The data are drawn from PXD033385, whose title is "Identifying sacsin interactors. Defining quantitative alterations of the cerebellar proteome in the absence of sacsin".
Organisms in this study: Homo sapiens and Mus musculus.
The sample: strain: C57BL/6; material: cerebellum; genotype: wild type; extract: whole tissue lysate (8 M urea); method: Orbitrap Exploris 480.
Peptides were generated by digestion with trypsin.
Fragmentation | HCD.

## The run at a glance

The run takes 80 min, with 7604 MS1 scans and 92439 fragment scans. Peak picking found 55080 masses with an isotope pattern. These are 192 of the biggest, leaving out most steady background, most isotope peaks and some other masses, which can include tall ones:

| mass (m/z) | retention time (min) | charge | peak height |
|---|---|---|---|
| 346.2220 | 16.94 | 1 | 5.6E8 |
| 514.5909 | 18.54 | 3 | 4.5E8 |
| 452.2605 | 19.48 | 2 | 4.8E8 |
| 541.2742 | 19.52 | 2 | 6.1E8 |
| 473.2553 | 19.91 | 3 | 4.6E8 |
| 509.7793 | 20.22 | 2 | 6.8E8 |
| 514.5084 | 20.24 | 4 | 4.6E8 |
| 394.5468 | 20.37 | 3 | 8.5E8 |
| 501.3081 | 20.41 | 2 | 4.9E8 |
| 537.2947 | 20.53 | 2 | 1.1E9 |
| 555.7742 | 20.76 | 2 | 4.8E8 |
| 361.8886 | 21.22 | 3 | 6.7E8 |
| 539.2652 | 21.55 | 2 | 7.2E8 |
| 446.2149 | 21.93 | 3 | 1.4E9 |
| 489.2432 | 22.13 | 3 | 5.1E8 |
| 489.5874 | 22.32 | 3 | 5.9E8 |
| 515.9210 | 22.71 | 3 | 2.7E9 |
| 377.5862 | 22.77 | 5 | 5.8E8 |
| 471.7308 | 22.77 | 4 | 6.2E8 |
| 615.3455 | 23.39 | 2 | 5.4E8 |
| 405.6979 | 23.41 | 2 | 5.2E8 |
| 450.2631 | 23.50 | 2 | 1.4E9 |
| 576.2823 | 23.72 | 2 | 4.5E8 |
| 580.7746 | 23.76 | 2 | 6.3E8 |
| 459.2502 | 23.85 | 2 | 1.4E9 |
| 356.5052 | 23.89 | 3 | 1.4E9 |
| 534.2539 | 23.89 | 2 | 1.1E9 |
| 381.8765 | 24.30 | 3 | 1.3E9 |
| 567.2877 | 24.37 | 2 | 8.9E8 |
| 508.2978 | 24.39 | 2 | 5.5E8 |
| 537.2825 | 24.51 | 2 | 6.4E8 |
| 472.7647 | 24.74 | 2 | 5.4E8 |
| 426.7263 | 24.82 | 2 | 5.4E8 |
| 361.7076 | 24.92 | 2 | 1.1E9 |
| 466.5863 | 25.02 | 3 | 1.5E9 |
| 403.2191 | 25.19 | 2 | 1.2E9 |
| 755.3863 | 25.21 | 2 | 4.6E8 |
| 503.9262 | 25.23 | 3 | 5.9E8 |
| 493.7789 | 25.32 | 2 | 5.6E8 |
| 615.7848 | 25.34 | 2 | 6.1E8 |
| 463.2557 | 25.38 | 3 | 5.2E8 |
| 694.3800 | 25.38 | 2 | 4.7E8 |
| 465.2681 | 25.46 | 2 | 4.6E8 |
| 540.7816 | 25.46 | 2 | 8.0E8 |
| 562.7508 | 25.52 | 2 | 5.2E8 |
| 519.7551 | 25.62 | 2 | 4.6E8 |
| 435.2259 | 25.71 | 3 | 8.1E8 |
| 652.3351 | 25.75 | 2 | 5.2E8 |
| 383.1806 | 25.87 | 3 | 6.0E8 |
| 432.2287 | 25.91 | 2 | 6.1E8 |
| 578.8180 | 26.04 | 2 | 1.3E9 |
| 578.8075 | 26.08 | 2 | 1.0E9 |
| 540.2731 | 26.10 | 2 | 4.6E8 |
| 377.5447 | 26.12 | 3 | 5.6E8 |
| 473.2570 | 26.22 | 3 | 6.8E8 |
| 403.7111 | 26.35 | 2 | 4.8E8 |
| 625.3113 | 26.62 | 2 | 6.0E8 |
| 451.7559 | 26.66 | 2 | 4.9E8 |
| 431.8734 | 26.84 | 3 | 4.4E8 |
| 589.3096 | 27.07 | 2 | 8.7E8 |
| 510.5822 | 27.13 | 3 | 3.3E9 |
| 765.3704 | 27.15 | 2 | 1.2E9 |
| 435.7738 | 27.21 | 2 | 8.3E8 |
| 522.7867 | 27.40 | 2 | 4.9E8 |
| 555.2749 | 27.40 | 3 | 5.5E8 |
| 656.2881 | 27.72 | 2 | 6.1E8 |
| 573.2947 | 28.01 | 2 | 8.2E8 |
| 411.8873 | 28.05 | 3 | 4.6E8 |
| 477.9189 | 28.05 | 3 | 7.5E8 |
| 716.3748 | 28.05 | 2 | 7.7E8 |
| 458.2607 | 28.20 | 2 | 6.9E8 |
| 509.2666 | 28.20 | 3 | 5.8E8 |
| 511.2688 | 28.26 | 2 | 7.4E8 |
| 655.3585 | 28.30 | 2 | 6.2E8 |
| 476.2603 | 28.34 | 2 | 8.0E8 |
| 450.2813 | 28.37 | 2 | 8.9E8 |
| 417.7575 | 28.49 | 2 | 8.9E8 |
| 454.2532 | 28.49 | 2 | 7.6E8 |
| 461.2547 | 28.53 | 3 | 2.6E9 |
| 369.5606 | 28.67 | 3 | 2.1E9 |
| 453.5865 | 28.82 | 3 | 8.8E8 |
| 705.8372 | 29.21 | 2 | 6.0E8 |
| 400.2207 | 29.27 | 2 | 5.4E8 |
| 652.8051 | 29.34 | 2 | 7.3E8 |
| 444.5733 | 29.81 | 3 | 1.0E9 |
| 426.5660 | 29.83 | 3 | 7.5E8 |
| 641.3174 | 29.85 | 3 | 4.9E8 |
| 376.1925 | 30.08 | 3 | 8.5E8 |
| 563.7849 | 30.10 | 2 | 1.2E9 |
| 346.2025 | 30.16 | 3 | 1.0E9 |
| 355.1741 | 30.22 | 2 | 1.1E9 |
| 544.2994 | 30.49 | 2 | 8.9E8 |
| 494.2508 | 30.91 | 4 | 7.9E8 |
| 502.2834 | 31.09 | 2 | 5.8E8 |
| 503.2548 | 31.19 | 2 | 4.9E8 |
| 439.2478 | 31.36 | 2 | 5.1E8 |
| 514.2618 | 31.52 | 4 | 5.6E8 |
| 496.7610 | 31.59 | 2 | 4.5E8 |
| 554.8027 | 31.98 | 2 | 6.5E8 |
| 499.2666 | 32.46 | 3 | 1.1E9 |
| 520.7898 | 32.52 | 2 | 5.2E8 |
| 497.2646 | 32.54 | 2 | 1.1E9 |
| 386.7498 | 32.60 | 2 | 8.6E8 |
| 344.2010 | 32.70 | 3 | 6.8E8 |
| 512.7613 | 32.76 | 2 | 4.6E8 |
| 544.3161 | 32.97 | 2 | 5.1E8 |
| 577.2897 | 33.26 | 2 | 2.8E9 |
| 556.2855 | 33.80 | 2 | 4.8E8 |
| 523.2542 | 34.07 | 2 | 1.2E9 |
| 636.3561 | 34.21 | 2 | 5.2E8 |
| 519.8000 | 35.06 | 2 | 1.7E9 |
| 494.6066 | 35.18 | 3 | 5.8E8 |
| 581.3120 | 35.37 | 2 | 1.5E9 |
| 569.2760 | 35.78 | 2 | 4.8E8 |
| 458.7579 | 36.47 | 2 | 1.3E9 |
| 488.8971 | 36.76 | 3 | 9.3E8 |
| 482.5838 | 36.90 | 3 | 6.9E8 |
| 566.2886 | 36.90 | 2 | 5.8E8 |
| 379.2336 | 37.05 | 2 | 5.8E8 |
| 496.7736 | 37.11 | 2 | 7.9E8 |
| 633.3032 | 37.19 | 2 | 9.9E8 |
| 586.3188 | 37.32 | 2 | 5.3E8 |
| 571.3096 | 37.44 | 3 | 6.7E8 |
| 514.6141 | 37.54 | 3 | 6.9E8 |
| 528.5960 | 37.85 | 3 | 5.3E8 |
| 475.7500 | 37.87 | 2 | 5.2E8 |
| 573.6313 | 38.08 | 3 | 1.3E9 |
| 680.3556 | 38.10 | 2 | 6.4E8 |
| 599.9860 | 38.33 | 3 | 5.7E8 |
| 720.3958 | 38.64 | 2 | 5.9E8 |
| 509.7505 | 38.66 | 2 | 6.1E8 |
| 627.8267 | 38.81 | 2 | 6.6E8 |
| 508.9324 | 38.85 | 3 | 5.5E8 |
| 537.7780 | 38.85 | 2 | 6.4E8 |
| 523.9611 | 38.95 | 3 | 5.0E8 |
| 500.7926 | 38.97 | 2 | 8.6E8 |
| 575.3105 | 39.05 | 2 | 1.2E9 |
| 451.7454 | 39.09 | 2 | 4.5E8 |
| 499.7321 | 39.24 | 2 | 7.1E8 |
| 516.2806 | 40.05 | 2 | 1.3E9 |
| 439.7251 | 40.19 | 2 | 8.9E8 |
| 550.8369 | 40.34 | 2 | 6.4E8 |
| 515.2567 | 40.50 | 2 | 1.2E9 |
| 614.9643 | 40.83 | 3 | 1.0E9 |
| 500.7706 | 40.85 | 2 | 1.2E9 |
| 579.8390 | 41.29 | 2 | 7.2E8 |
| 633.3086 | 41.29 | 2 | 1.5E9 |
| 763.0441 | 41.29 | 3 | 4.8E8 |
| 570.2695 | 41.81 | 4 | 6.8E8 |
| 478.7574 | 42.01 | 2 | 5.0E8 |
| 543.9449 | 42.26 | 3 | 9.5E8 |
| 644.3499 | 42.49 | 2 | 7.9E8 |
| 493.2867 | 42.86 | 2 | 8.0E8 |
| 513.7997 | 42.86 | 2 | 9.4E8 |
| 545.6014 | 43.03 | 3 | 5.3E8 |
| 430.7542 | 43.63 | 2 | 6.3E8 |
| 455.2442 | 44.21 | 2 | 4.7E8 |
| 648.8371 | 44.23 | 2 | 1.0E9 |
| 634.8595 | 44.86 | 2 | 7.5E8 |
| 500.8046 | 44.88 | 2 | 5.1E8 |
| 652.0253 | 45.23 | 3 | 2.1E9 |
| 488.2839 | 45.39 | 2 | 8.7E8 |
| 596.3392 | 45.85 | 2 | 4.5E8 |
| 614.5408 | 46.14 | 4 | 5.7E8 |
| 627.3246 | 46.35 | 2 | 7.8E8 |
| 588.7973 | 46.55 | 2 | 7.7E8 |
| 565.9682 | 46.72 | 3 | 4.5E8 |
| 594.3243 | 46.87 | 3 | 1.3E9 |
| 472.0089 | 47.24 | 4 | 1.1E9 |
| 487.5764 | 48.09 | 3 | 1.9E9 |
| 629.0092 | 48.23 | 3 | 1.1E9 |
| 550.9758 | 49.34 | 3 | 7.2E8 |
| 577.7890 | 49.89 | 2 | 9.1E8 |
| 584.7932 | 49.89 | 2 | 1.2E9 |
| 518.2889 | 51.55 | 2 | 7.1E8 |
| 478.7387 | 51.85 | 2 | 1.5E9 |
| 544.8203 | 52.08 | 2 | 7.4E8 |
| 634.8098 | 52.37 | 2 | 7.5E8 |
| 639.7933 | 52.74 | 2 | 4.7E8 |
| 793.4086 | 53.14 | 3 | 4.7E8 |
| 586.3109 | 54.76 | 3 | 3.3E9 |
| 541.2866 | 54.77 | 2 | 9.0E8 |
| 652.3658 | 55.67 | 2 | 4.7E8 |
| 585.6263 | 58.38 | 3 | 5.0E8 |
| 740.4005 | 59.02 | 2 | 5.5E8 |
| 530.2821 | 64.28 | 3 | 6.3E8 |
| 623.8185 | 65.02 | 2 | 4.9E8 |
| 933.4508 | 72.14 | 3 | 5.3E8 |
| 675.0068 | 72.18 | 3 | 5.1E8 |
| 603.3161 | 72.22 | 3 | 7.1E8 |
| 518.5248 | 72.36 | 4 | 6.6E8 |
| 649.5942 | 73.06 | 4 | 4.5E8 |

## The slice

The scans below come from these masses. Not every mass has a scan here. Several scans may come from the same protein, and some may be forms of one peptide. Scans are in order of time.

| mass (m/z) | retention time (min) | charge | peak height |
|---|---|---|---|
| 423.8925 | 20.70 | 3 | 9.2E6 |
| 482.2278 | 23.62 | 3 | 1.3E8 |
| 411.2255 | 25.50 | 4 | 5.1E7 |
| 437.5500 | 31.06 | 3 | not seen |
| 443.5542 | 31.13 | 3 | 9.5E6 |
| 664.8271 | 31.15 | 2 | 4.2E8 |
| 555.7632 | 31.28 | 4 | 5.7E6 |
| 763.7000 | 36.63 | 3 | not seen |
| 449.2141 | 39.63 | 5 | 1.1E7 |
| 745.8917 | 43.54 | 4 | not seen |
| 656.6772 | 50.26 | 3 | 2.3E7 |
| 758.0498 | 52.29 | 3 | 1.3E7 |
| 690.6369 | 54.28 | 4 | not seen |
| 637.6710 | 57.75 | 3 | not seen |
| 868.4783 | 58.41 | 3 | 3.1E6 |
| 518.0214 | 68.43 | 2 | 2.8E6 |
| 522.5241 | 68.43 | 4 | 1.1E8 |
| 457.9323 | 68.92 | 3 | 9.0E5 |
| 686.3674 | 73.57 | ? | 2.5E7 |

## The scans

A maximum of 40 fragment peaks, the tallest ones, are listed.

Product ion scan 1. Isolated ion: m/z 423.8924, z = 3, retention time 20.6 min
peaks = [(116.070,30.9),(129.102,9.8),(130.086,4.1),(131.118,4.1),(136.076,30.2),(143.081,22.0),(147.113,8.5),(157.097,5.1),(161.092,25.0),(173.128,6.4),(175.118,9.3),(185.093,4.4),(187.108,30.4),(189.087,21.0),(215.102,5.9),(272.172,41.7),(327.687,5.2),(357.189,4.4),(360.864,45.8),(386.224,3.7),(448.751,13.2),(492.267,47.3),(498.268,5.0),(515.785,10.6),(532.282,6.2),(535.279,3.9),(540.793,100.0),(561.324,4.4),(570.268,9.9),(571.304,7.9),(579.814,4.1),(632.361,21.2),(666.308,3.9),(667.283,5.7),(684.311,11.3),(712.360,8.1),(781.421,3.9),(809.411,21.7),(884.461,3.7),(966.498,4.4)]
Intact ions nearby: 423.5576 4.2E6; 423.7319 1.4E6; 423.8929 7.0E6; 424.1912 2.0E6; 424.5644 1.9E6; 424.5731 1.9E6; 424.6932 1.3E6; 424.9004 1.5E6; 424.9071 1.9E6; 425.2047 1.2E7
Fragment ions: 175.118: y1 | 272.172: y2 | 498.268: y4 | 327.687: y5^2+ | 448.751: y7^2+ | 492.267: y8^2+ | 540.793: y9^2+ | 360.864: y9^3+ | 189.087: b2 | 966.498: y8-NH3 | 532.282: y9-NH3^2+ | 161.092: a2 | 157.097: internal-PS-CO | 185.093: internal-PS
Top candidate: STPSLERPEPR selected as M+1
Probability: 0.90
Alternatives: none found

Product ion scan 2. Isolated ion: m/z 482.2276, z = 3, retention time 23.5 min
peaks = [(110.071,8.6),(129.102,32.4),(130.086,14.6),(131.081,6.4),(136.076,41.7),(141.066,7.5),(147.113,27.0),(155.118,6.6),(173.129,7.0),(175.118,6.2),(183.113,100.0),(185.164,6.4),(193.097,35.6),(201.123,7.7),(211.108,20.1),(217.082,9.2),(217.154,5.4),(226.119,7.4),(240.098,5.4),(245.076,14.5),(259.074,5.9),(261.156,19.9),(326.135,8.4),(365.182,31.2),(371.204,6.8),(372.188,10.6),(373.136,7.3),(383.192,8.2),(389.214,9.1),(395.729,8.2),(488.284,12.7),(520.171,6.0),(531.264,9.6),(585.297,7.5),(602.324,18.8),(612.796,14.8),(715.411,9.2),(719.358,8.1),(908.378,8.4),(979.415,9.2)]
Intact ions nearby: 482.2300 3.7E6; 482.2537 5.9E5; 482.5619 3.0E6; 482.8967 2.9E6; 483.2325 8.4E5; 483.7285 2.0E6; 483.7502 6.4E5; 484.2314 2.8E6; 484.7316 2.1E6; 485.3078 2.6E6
Fragment ions: 147.113: y1 | 261.156: y2 | 131.081: y2^2+ | 389.214: y3 | 488.284: y4 | 602.324: y5 | 715.411: y6 | 211.108: b2 | 326.135: b3 | 129.102: y1-H2O | 130.086: y1-NH3 | 371.204: y3-H2O | 372.188: y3-NH3 | 585.297: y5-NH3 | 193.097: b2-H2O | 183.113: a2 | 217.082: internal-DE-CO | 245.076: internal-DE | 373.136: internal-DEQ | 520.171: internal-DEQM(ox)
Top candidate: E(-h2o)VDEQM(ox)LNVQNK
Probability: 0.55
Alternatives: EVDE(-h2o)QM(ox)LNVQNK, 0.15; EVD(-h2o)EQM(ox)LNVQNK, 0.15
The peaks do not settle the modification site.

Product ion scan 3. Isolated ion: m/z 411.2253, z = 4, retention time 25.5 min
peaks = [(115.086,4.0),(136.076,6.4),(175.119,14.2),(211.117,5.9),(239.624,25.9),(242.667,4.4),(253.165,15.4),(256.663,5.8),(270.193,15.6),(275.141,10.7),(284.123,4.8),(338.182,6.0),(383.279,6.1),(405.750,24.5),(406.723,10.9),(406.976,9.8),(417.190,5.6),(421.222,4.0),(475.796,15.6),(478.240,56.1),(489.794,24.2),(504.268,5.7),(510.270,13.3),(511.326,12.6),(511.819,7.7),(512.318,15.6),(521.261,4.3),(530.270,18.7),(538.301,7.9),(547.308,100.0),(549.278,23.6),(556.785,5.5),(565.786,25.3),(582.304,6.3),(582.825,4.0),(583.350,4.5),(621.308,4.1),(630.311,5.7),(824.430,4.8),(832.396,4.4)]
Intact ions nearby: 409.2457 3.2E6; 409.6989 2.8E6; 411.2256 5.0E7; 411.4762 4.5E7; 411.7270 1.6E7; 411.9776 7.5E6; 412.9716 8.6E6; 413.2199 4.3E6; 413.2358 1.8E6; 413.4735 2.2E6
Fragment ions: 175.119: y1 | 338.182: y2 | 421.222: y3 | 211.117: y3^2+ | 478.240: y4 | 239.624: y4^2+ | 549.278: y5 | 275.141: y5^2+ | 832.396: y8 | 530.270: y10^2+ | 565.786: y11^2+ | 630.311: y12^2+ | 510.270: y14^3+ | 270.193: b2 | 383.279: b3 | 512.318: b4 | 256.663: b4^2+ | 583.350: b5 | 405.750: b7^2+ | 489.794: b9^2+ | 547.308: b10^2+ | 582.825: b11^2+ | 521.261: y10-H2O^2+ | 556.785: y11-H2O^2+ | 621.308: y12-H2O^2+ | 253.165: b2-NH3 | 538.301: b10-H2O^2+ | 406.723: precursor-H2O^4+ | 284.123: internal-PAD | 136.076: imm(Y) | 406.976: precursor-H2O^4+ 13C
Top candidate: LRLEAARPADAGT(-h2o)YR
Probability: 0.90
Alternatives: none found

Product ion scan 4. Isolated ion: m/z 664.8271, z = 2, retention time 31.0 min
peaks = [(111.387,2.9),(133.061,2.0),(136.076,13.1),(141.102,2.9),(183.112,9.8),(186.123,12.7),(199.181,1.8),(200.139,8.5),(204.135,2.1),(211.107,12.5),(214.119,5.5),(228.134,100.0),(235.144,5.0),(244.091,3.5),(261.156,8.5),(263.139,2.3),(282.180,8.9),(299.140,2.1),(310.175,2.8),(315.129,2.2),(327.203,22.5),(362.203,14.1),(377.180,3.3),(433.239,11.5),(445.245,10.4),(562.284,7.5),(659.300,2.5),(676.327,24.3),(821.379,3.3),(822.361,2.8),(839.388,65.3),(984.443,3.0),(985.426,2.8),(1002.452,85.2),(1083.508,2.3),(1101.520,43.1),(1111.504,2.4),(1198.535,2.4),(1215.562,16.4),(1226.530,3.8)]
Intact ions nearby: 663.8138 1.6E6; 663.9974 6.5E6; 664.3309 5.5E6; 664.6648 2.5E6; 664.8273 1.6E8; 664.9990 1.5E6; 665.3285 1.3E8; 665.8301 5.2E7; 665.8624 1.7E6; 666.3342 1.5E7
Fragment ions: 204.135: y2 | 261.156: y3 | 362.203: y4 | 433.239: y5 | 562.284: y6 | 676.327: y7 | 839.388: y8 | 1002.452: y9 | 1101.520: y10 | 1215.562: y11 | 228.134: b2 | 327.203: b3 | 186.123: y2-H2O | 659.300: y7-NH3 | 821.379: y8-H2O | 822.361: y8-NH3 | 984.443: y9-H2O | 985.426: y9-NH3 | 1083.508: y10-H2O | 1198.535: y11-NH3 | 211.107: b2-NH3 | 310.175: b3-NH3 | 200.139: a2 | 214.119: internal-NV | 235.144: internal-VY-CO | 244.091: internal-NE | 263.139: internal-VY | 315.129: internal-NEA | 377.180: internal-NVY | 136.076: imm(Y)
Top candidate: INVYYNEATGGK
Probability: 0.99
Alternatives: none found

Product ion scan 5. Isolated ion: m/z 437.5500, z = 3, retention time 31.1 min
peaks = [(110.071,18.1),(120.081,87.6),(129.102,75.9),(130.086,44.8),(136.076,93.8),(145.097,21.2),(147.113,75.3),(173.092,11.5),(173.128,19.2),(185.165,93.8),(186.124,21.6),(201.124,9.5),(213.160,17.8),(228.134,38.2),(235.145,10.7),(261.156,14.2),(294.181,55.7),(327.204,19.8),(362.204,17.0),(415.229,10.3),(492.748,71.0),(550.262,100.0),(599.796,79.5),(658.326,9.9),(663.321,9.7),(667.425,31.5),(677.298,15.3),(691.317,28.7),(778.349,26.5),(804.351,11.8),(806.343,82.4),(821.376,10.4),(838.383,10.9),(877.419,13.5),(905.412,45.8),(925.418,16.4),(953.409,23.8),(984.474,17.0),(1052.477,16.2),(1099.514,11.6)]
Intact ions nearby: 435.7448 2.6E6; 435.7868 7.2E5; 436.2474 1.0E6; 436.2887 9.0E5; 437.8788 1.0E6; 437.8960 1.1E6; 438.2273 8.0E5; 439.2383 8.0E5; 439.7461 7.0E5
Compared with scan 4, this peptide measures about 18.01 Da lighter. Recurring here: scan 4's b2, b3, y3 and y4. Shifted by that mass: that scan's y8 to 821.376.
Fragment ions: 147.113: y1 | 261.156: y3 | 362.204: y4 | 821.376: y8 | 228.134: b2 | 327.204: b3 | 129.102: y1-H2O | 130.086: y1-NH3 | 186.124: y2-H2O | 173.092: y4-NH3^2+ | 415.229: y5-H2O | 804.351: y8-NH3 | 136.076: imm(Y)
Top candidate: INVYYNE(-h2o)ATGGK
Probability: 0.60
Alternatives: INVYYNEAT(-h2o)GGK, 0.10
The peaks do not settle the modification site.

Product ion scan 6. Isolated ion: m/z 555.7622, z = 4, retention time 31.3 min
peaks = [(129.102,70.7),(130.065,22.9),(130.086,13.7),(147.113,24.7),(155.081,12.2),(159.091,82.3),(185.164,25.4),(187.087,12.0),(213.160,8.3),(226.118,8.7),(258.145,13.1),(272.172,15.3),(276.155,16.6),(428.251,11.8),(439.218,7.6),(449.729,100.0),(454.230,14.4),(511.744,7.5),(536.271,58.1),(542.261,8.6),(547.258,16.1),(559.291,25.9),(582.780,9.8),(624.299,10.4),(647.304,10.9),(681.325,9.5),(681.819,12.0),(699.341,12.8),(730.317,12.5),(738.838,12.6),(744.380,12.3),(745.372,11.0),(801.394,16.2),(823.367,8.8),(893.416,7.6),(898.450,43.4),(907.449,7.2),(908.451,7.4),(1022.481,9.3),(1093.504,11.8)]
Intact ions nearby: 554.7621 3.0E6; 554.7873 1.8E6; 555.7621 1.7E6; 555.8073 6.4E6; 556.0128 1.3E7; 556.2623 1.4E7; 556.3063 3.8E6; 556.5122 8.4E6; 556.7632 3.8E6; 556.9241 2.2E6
Fragment ions: 147.113: y1 | 276.155: y2 | 439.218: y3 | 536.271: y4 | 907.449: y7 | 454.230: y7^2+ | 1022.481: y8 | 511.744: y8^2+ | 1093.504: y9 | 547.258: y9^2+ | 582.780: y10^2+ | 624.299: y11^2+ | 681.325: y12^2+ | 428.251: b4 | 559.291: b5 | 745.372: b6 | 129.102: y1-H2O | 130.086: y1-NH3 | 258.145: y2-H2O | 647.304: y5-NH3 | 542.261: b5-NH3 | 155.081: internal-T(-h2o)A | 226.118: internal-QP | 159.091: imm(W) | 908.451: y7 13C
Top candidate: KLGEMWNNT(-h2o)AADDKQPYEK
Probability: 0.90
Alternatives: none found

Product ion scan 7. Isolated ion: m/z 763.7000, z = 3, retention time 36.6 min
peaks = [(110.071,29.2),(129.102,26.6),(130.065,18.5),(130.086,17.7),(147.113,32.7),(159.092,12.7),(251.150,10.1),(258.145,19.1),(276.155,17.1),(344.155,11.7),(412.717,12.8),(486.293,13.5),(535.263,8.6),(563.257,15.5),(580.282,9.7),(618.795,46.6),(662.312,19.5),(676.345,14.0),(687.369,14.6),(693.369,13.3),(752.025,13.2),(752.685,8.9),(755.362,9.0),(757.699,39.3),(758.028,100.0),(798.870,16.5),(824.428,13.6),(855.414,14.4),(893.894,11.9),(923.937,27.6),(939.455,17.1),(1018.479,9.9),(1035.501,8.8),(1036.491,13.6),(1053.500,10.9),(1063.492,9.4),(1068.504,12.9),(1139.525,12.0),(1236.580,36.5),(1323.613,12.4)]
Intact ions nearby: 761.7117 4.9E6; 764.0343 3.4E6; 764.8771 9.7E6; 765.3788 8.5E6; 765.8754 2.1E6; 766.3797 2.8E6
Fragment ions: 147.113: y1 | 276.155: y2 | 486.293: y4 | 687.369: y6 | 824.428: y7 | 412.717: y7^2+ | 939.455: y8 | 1068.504: y9 | 1139.525: y10 | 1236.580: y11 | 618.795: y11^2+ | 1323.613: y12 | 662.312: y12^2+ | 755.362: y13^2+ | 798.870: y14^2+ | 855.414: y15^2+ | 923.937: y16^2+ | 344.155: b3 | 580.282: b5 | 693.369: b6 | 1053.500: b9 | 129.102: y1-H2O | 130.086: y1-NH3 | 258.145: y2-H2O | 563.257: b5-NH3 | 676.345: b6-NH3 | 1035.501: b9-H2O | 1036.491: b9-NH3 | 893.894: b16-NH3^2+ | 1063.492: b19-NH3^2+ | 757.699: precursor-H2O^3+ | 758.028: precursor-NH3^3+ | 251.150: internal-HL | 110.071: imm(H) | 159.092: imm(W)
Top candidate: QSQVHLSWSPAEDHNSPIEK
Probability: 0.99
Alternatives: none found

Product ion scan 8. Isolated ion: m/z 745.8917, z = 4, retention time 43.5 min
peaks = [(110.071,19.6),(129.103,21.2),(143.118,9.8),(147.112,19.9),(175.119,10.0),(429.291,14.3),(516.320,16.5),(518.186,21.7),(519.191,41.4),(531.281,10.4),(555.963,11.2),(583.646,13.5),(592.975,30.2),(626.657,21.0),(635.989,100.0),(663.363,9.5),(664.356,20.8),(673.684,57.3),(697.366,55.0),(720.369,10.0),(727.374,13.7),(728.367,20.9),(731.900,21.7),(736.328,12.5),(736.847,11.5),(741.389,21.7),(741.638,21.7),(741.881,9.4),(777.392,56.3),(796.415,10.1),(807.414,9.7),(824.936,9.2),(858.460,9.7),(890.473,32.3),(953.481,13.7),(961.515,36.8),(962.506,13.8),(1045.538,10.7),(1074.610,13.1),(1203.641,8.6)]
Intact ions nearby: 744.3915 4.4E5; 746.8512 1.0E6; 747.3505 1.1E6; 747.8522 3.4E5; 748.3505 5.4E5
Fragment ions: 147.112: y1 | 720.369: y6 | 777.392: y7 | 890.473: y8 | 961.515: y9 | 1074.610: y10 | 1203.641: y11 | 663.363: b13^2+ | 731.900: b14^2+ | 796.415: b15^2+ | 531.281: b15^3+ | 824.936: b16^2+ | 592.975: b17^3+ | 953.481: b18^2+ | 635.989: b18^3+ | 673.684: b19^3+ | 1045.538: b20^2+ | 697.366: b20^3+ | 807.414: b23^3+ | 129.103: y1-H2O | 741.389: precursor-NH3^4+ | 110.071: imm(H) | 741.638: precursor-NH3^4+ 13C
Top candidate: GRQAATSPSRLTVHEGQELALGC(cam)LAQTK selected as M+1
Probability: 0.90
Alternatives: none found

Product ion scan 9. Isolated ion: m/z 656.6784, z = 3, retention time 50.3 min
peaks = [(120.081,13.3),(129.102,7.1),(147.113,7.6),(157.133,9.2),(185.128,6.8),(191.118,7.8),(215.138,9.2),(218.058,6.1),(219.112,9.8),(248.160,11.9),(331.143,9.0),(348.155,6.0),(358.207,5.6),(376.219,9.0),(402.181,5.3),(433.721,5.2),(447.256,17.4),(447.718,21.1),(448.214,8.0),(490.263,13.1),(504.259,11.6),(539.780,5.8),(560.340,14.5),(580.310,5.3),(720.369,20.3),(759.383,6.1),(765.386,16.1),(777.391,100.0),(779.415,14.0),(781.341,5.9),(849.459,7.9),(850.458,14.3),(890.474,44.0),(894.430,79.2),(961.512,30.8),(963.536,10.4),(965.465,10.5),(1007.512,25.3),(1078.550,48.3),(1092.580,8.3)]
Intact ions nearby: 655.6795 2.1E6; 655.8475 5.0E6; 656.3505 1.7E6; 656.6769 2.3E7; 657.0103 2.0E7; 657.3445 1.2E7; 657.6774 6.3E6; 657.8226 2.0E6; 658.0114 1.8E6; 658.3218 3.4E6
Fragment ions: 147.113: y1 | 248.160: y2 | 376.219: y3 | 447.256: y4 | 560.340: y5 | 720.369: y6 | 777.391: y7 | 890.474: y8 | 961.512: y9 | 759.383: y14^2+ | 215.138: b2 | 580.310: b5 | 765.386: b7 | 894.430: b8 | 447.718: b8^2+ | 1007.512: b9 | 504.259: b9^2+ | 1078.550: b10 | 539.780: b10^2+ | 129.102: y1-H2O | 358.207: y3-H2O | 157.133: internal-LA-CO | 185.128: internal-LA | 218.058: internal-GC(cam) | 331.143: internal-LGC(cam) | 402.181: internal-ALGC(cam)
Top candidate: LTVHEGQELALGC(cam)LAQTK
Probability: 0.99
Alternatives: none found

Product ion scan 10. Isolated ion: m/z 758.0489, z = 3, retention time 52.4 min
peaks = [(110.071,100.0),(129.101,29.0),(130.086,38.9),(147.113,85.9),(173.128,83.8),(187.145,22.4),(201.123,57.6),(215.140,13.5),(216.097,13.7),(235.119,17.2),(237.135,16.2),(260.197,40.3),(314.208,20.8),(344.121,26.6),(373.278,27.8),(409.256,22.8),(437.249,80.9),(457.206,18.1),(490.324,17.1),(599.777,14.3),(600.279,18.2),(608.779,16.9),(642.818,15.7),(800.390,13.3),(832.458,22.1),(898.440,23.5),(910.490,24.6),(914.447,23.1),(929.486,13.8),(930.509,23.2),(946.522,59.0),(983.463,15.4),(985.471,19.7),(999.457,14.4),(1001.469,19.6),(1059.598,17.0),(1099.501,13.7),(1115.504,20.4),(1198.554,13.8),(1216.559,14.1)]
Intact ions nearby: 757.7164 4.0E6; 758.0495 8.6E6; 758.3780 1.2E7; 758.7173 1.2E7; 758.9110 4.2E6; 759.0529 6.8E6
Fragment ions: 147.113: y1 | 260.197: y2 | 1001.469: y17^2+ | 898.440: b15^2+ | 129.101: y1-H2O | 130.086: y1-NH3 | 110.071: imm(H)
Top candidate: RLLADEYTFAFPPHHDTIK selected as M+1
Probability: 0.25
Alternatives: ISLSPFSASDSAYEWKMPKK, 0.15
More than one peptide fits the precursor and some of the fragments.

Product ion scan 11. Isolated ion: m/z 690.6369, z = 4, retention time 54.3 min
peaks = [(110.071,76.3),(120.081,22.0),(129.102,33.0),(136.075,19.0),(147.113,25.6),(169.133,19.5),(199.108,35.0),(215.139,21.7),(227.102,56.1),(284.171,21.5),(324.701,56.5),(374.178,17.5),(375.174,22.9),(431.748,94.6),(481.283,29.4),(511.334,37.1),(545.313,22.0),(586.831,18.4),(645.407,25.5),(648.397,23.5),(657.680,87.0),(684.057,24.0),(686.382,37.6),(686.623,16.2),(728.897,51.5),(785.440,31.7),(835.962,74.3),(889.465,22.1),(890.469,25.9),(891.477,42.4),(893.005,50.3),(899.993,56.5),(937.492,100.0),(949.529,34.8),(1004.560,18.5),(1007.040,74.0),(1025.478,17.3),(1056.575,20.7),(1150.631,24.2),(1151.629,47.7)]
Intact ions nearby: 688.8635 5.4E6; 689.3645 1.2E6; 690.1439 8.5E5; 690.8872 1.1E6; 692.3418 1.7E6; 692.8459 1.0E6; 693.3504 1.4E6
Fragment ions: 728.897: y14^2+ | 785.440: y15^2+ | 835.962: y16^2+ | 899.993: y17^2+ | 949.529: y18^2+ | 1007.040: y19^2+ | 1056.575: y20^2+ | 511.334: b5 | 648.397: b6 | 324.701: b6^2+ | 431.748: b8^2+ | 481.283: b9^2+ | 545.313: b10^2+ | 1150.631: b23^2+ | 891.477: y17-NH3^2+ | 586.831: b11-H2O^2+ | 686.382: precursor-NH3^4+ | 215.139: internal-TL | 110.071: imm(H)
Top candidate: RAVLAHVDVQTLSSQLAVTVGPGERR
Probability: 0.90
Alternatives: none found

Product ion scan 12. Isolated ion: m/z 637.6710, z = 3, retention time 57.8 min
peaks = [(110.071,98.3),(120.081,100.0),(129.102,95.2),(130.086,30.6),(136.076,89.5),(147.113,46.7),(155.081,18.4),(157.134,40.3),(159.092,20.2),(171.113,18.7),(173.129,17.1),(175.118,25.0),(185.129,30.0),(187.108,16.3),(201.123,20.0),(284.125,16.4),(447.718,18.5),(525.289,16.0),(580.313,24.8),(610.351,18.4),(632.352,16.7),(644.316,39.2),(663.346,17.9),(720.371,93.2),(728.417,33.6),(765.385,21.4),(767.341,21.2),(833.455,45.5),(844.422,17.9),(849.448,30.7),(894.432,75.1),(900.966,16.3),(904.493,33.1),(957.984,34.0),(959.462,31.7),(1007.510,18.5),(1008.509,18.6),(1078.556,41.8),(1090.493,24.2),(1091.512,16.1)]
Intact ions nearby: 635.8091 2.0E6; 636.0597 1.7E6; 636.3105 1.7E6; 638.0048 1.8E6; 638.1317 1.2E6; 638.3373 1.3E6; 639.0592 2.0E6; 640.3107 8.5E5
Against scan 9, the neutral mass is about 57.02 Da lighter. Shared peaks include that scan's b5, b7, b8, b8^2+, b9, b10 and y1. Shifted by that mass: scan 9's y6 to 663.346, y7 to 720.371, y8 to 833.455, y9 to 904.493.
Fragment ions: 147.113: y1 | 663.346: y6 | 720.371: y7 | 833.455: y8 | 904.493: y9 | 580.313: b5 | 765.385: b7 | 894.432: b8 | 447.718: b8^2+ | 1007.510: b9 | 1078.556: b10 | 129.102: y1-H2O | 130.086: y1-NH3 | 157.134: internal-LA-CO | 171.113: internal-LG | 173.129: internal-TV-CO | 185.129: internal-LA | 201.123: internal-TV | 110.071: imm(H) | 1008.509: b9 13C
Top candidate: LTVHEGQELALGCLAQTK
Probability: 0.90
Alternatives: none found

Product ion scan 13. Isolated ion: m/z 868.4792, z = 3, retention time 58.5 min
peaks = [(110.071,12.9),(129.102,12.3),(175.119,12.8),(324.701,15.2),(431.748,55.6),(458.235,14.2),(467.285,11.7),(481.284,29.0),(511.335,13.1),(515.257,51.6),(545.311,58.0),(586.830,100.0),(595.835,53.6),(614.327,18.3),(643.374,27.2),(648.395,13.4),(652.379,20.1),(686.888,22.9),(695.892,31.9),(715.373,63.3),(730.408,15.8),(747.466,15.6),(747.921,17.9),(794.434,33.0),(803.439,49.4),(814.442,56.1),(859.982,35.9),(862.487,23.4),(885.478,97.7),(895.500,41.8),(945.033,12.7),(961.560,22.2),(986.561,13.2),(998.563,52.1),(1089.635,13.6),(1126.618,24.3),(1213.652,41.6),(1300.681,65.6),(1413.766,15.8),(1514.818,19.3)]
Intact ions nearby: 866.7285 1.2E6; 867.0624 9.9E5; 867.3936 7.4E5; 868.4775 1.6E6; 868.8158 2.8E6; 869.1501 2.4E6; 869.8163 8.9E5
Against scan 11, this peptide measures about 156.10 Da lighter. Recurring here: that scan's b5, b6, b6^2+, b8^2+, b9^2+ and b10^2+.
Fragment ions: 175.119: y1 | 458.235: y4 | 515.257: y5 | 614.327: y6 | 715.373: y7 | 814.442: y8 | 885.478: y9 | 998.563: y10 | 1126.618: y11 | 1213.652: y12 | 1300.681: y13 | 1413.766: y14 | 1514.818: y15 | 511.335: b5 | 648.395: b6 | 324.701: b6^2+ | 747.466: b7 | 862.487: b8 | 431.748: b8^2+ | 961.560: b9 | 481.284: b9^2+ | 545.311: b10^2+ | 595.835: b11^2+ | 652.379: b12^2+ | 695.892: b13^2+ | 803.439: b15^2+ | 859.982: b16^2+ | 895.500: b17^2+ | 945.033: b18^2+ | 586.830: b11-H2O^2+ | 643.374: b12-H2O^2+ | 686.888: b13-H2O^2+ | 730.408: b14-H2O^2+ | 794.434: b15-H2O^2+ | 986.561: b19-H2O^2+ | 110.071: imm(H)
Top candidate: RAVLAHVDVQTLSSQLAVTVGPGER
Probability: 0.99
Alternatives: none found

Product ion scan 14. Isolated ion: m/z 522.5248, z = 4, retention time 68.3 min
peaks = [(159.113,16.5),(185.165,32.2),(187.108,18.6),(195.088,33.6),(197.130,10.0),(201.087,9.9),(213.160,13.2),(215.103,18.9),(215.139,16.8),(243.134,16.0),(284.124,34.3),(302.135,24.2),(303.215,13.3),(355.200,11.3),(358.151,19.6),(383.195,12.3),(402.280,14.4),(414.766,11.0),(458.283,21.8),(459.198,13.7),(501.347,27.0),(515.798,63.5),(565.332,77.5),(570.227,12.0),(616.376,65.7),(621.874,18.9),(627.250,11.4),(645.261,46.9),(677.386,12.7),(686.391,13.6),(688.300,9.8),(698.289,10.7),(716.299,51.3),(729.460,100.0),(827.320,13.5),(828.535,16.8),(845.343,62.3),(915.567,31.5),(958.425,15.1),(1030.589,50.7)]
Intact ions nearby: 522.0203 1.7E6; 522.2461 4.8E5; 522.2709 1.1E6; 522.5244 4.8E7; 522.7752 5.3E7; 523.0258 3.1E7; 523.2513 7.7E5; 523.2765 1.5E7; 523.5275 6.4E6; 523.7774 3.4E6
Fragment ions: 303.215: y2 | 402.280: y3 | 501.347: y4 | 616.376: y5 | 729.460: y6 | 828.535: y7 | 414.766: y7^2+ | 915.567: y8 | 458.283: y8^2+ | 1030.589: y9 | 515.798: y9^2+ | 565.332: y10^2+ | 621.874: y11^2+ | 686.391: y12^2+ | 195.088: b2 | 358.151: b3 | 459.198: b4 | 645.261: b6 | 716.299: b7 | 845.343: b8 | 958.425: b9 | 677.386: y12-H2O^2+ | 570.227: b5-H2O | 627.250: b6-H2O | 698.289: b7-H2O | 688.300: a7 | 159.113: internal-SV-CO | 185.165: internal-LV-CO | 187.108: internal-SV | 201.087: internal-AE | 213.160: internal-LV | 215.103: internal-VD | 215.139: internal-EL-CO | 243.134: internal-EL | 284.124: internal-VDS-H2O | 302.135: internal-VDS
Top candidate: GHYTEGAELVDSVLDVVRK
Probability: 0.99
Alternatives: none found

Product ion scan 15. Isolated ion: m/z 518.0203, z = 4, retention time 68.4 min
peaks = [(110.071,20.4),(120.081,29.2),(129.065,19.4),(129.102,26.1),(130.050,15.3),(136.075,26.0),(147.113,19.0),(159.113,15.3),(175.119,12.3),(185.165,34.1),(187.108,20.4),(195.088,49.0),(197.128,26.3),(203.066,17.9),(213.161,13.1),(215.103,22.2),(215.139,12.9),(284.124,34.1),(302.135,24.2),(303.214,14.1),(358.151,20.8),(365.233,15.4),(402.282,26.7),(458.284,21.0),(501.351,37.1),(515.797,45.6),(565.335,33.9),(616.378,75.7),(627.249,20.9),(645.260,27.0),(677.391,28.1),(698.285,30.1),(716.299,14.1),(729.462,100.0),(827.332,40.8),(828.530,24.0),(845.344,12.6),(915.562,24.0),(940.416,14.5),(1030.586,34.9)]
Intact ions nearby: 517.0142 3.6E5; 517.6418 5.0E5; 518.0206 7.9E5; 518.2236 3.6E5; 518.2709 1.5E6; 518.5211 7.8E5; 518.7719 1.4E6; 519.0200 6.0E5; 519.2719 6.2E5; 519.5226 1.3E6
Fragment ions: -
Top candidate: unidentified

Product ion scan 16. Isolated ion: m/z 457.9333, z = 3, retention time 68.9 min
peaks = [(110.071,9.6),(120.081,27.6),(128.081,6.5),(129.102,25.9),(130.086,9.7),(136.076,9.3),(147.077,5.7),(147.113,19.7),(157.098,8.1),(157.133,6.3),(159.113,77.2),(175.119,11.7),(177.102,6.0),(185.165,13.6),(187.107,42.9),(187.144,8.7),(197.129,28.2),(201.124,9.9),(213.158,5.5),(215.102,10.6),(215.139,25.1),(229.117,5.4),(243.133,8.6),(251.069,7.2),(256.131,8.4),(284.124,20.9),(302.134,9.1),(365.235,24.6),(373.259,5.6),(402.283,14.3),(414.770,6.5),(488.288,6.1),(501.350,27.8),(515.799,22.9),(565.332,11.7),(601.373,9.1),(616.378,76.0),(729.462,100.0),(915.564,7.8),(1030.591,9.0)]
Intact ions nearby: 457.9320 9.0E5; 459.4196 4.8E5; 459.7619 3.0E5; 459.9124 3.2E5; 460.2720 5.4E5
Compared with scan 14, the neutral mass is about 715.29 Da lighter. Shared peaks include scan 14's y4, y5, y6, y7^2+, y8, y9, y9^2+ and y10^2+. Shifted by that mass: scan 14's b9 to 243.133 (b2 here).
Fragment ions: 147.113: y1 | 402.283: y3 | 501.350: y4 | 616.378: y5 | 729.462: y6 | 365.235: y6^2+ | 414.770: y7^2+ | 915.564: y8 | 1030.591: y9 | 515.799: y9^2+ | 565.332: y10^2+ | 243.133: b2 | 129.102: y1-H2O | 130.086: y1-NH3 | 215.139: a2 | 159.113: internal-SV-CO | 185.165: internal-LV-CO | 187.107: internal-SV | 201.124: internal-LD-CO | 213.158: internal-LV | 215.102: internal-VD | 229.117: internal-LD | 284.124: internal-VDS-H2O | 302.134: internal-VDS
Top candidate: ELVDSVLDVVRK
Probability: 0.99
Alternatives: none found

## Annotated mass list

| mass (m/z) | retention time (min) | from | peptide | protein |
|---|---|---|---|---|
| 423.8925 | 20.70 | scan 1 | STPSLERPEPR selected as M+1 | - |
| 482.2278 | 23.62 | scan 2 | E(-h2o)VDEQM(ox)LNVQNK (site uncertain) | Tubb4b (or a close relative) |
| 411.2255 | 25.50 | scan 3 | LRLEAARPADAGT(-h2o)YR | Igsf8 |
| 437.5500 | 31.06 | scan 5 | INVYYNE(-h2o)ATGGK (uncertain) | Tubb4b, if the peptide is right |
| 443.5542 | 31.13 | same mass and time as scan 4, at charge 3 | INVYYNEATGGK | Tubb4b |
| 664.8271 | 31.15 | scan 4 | INVYYNEATGGK | Tubb4b |
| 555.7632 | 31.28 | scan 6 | KLGEMWNNT(-h2o)AADDKQPYEK | Hmgb1 |
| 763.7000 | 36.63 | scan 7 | QSQVHLSWSPAEDHNSPIEK | L1cam |
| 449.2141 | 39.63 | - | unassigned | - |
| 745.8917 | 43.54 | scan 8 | GRQAATSPSRLTVHEGQELALGC(cam)LAQTK selected as M+1 | Igsf8 |
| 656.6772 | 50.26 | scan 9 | LTVHEGQELALGC(cam)LAQTK | Igsf8 |
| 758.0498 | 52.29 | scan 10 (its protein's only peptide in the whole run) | RLLADEYTFAFPPHHDTIK selected as M+1 (only a guess) | SARDH, if the peptide is right (rests on one peptide) |
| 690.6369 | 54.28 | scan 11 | RAVLAHVDVQTLSSQLAVTVGPGERR | Igsf8 |
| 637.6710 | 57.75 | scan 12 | LTVHEGQELALGCLAQTK | Igsf8 |
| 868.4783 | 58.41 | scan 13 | RAVLAHVDVQTLSSQLAVTVGPGER | Igsf8 |
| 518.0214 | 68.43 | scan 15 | unassigned | - |
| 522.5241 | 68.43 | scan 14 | GHYTEGAELVDSVLDVVRK | Tubb4b (or a close relative) |
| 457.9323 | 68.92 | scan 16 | ELVDSVLDVVRK | Tubb4b (or a close relative) |
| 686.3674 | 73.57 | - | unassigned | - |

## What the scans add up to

- Scans 2, 4, 14 and 16: 4 peptides of Tubulin beta-4B chain (Tubb4b, P68372). These scans cover residues 47-58, 104-122 and 325-336 of its 445 residues. 3 of the peptides could also come from a close relative. Scan 5 may belong here too.
- Scans 3, 8, 9, 11, 12 and 13: 5 peptides of Immunoglobulin superfamily member 8 (Igsf8, Q8R366). These scans cover residues 162-189, 288-313 and 389-403 of its 611 residues.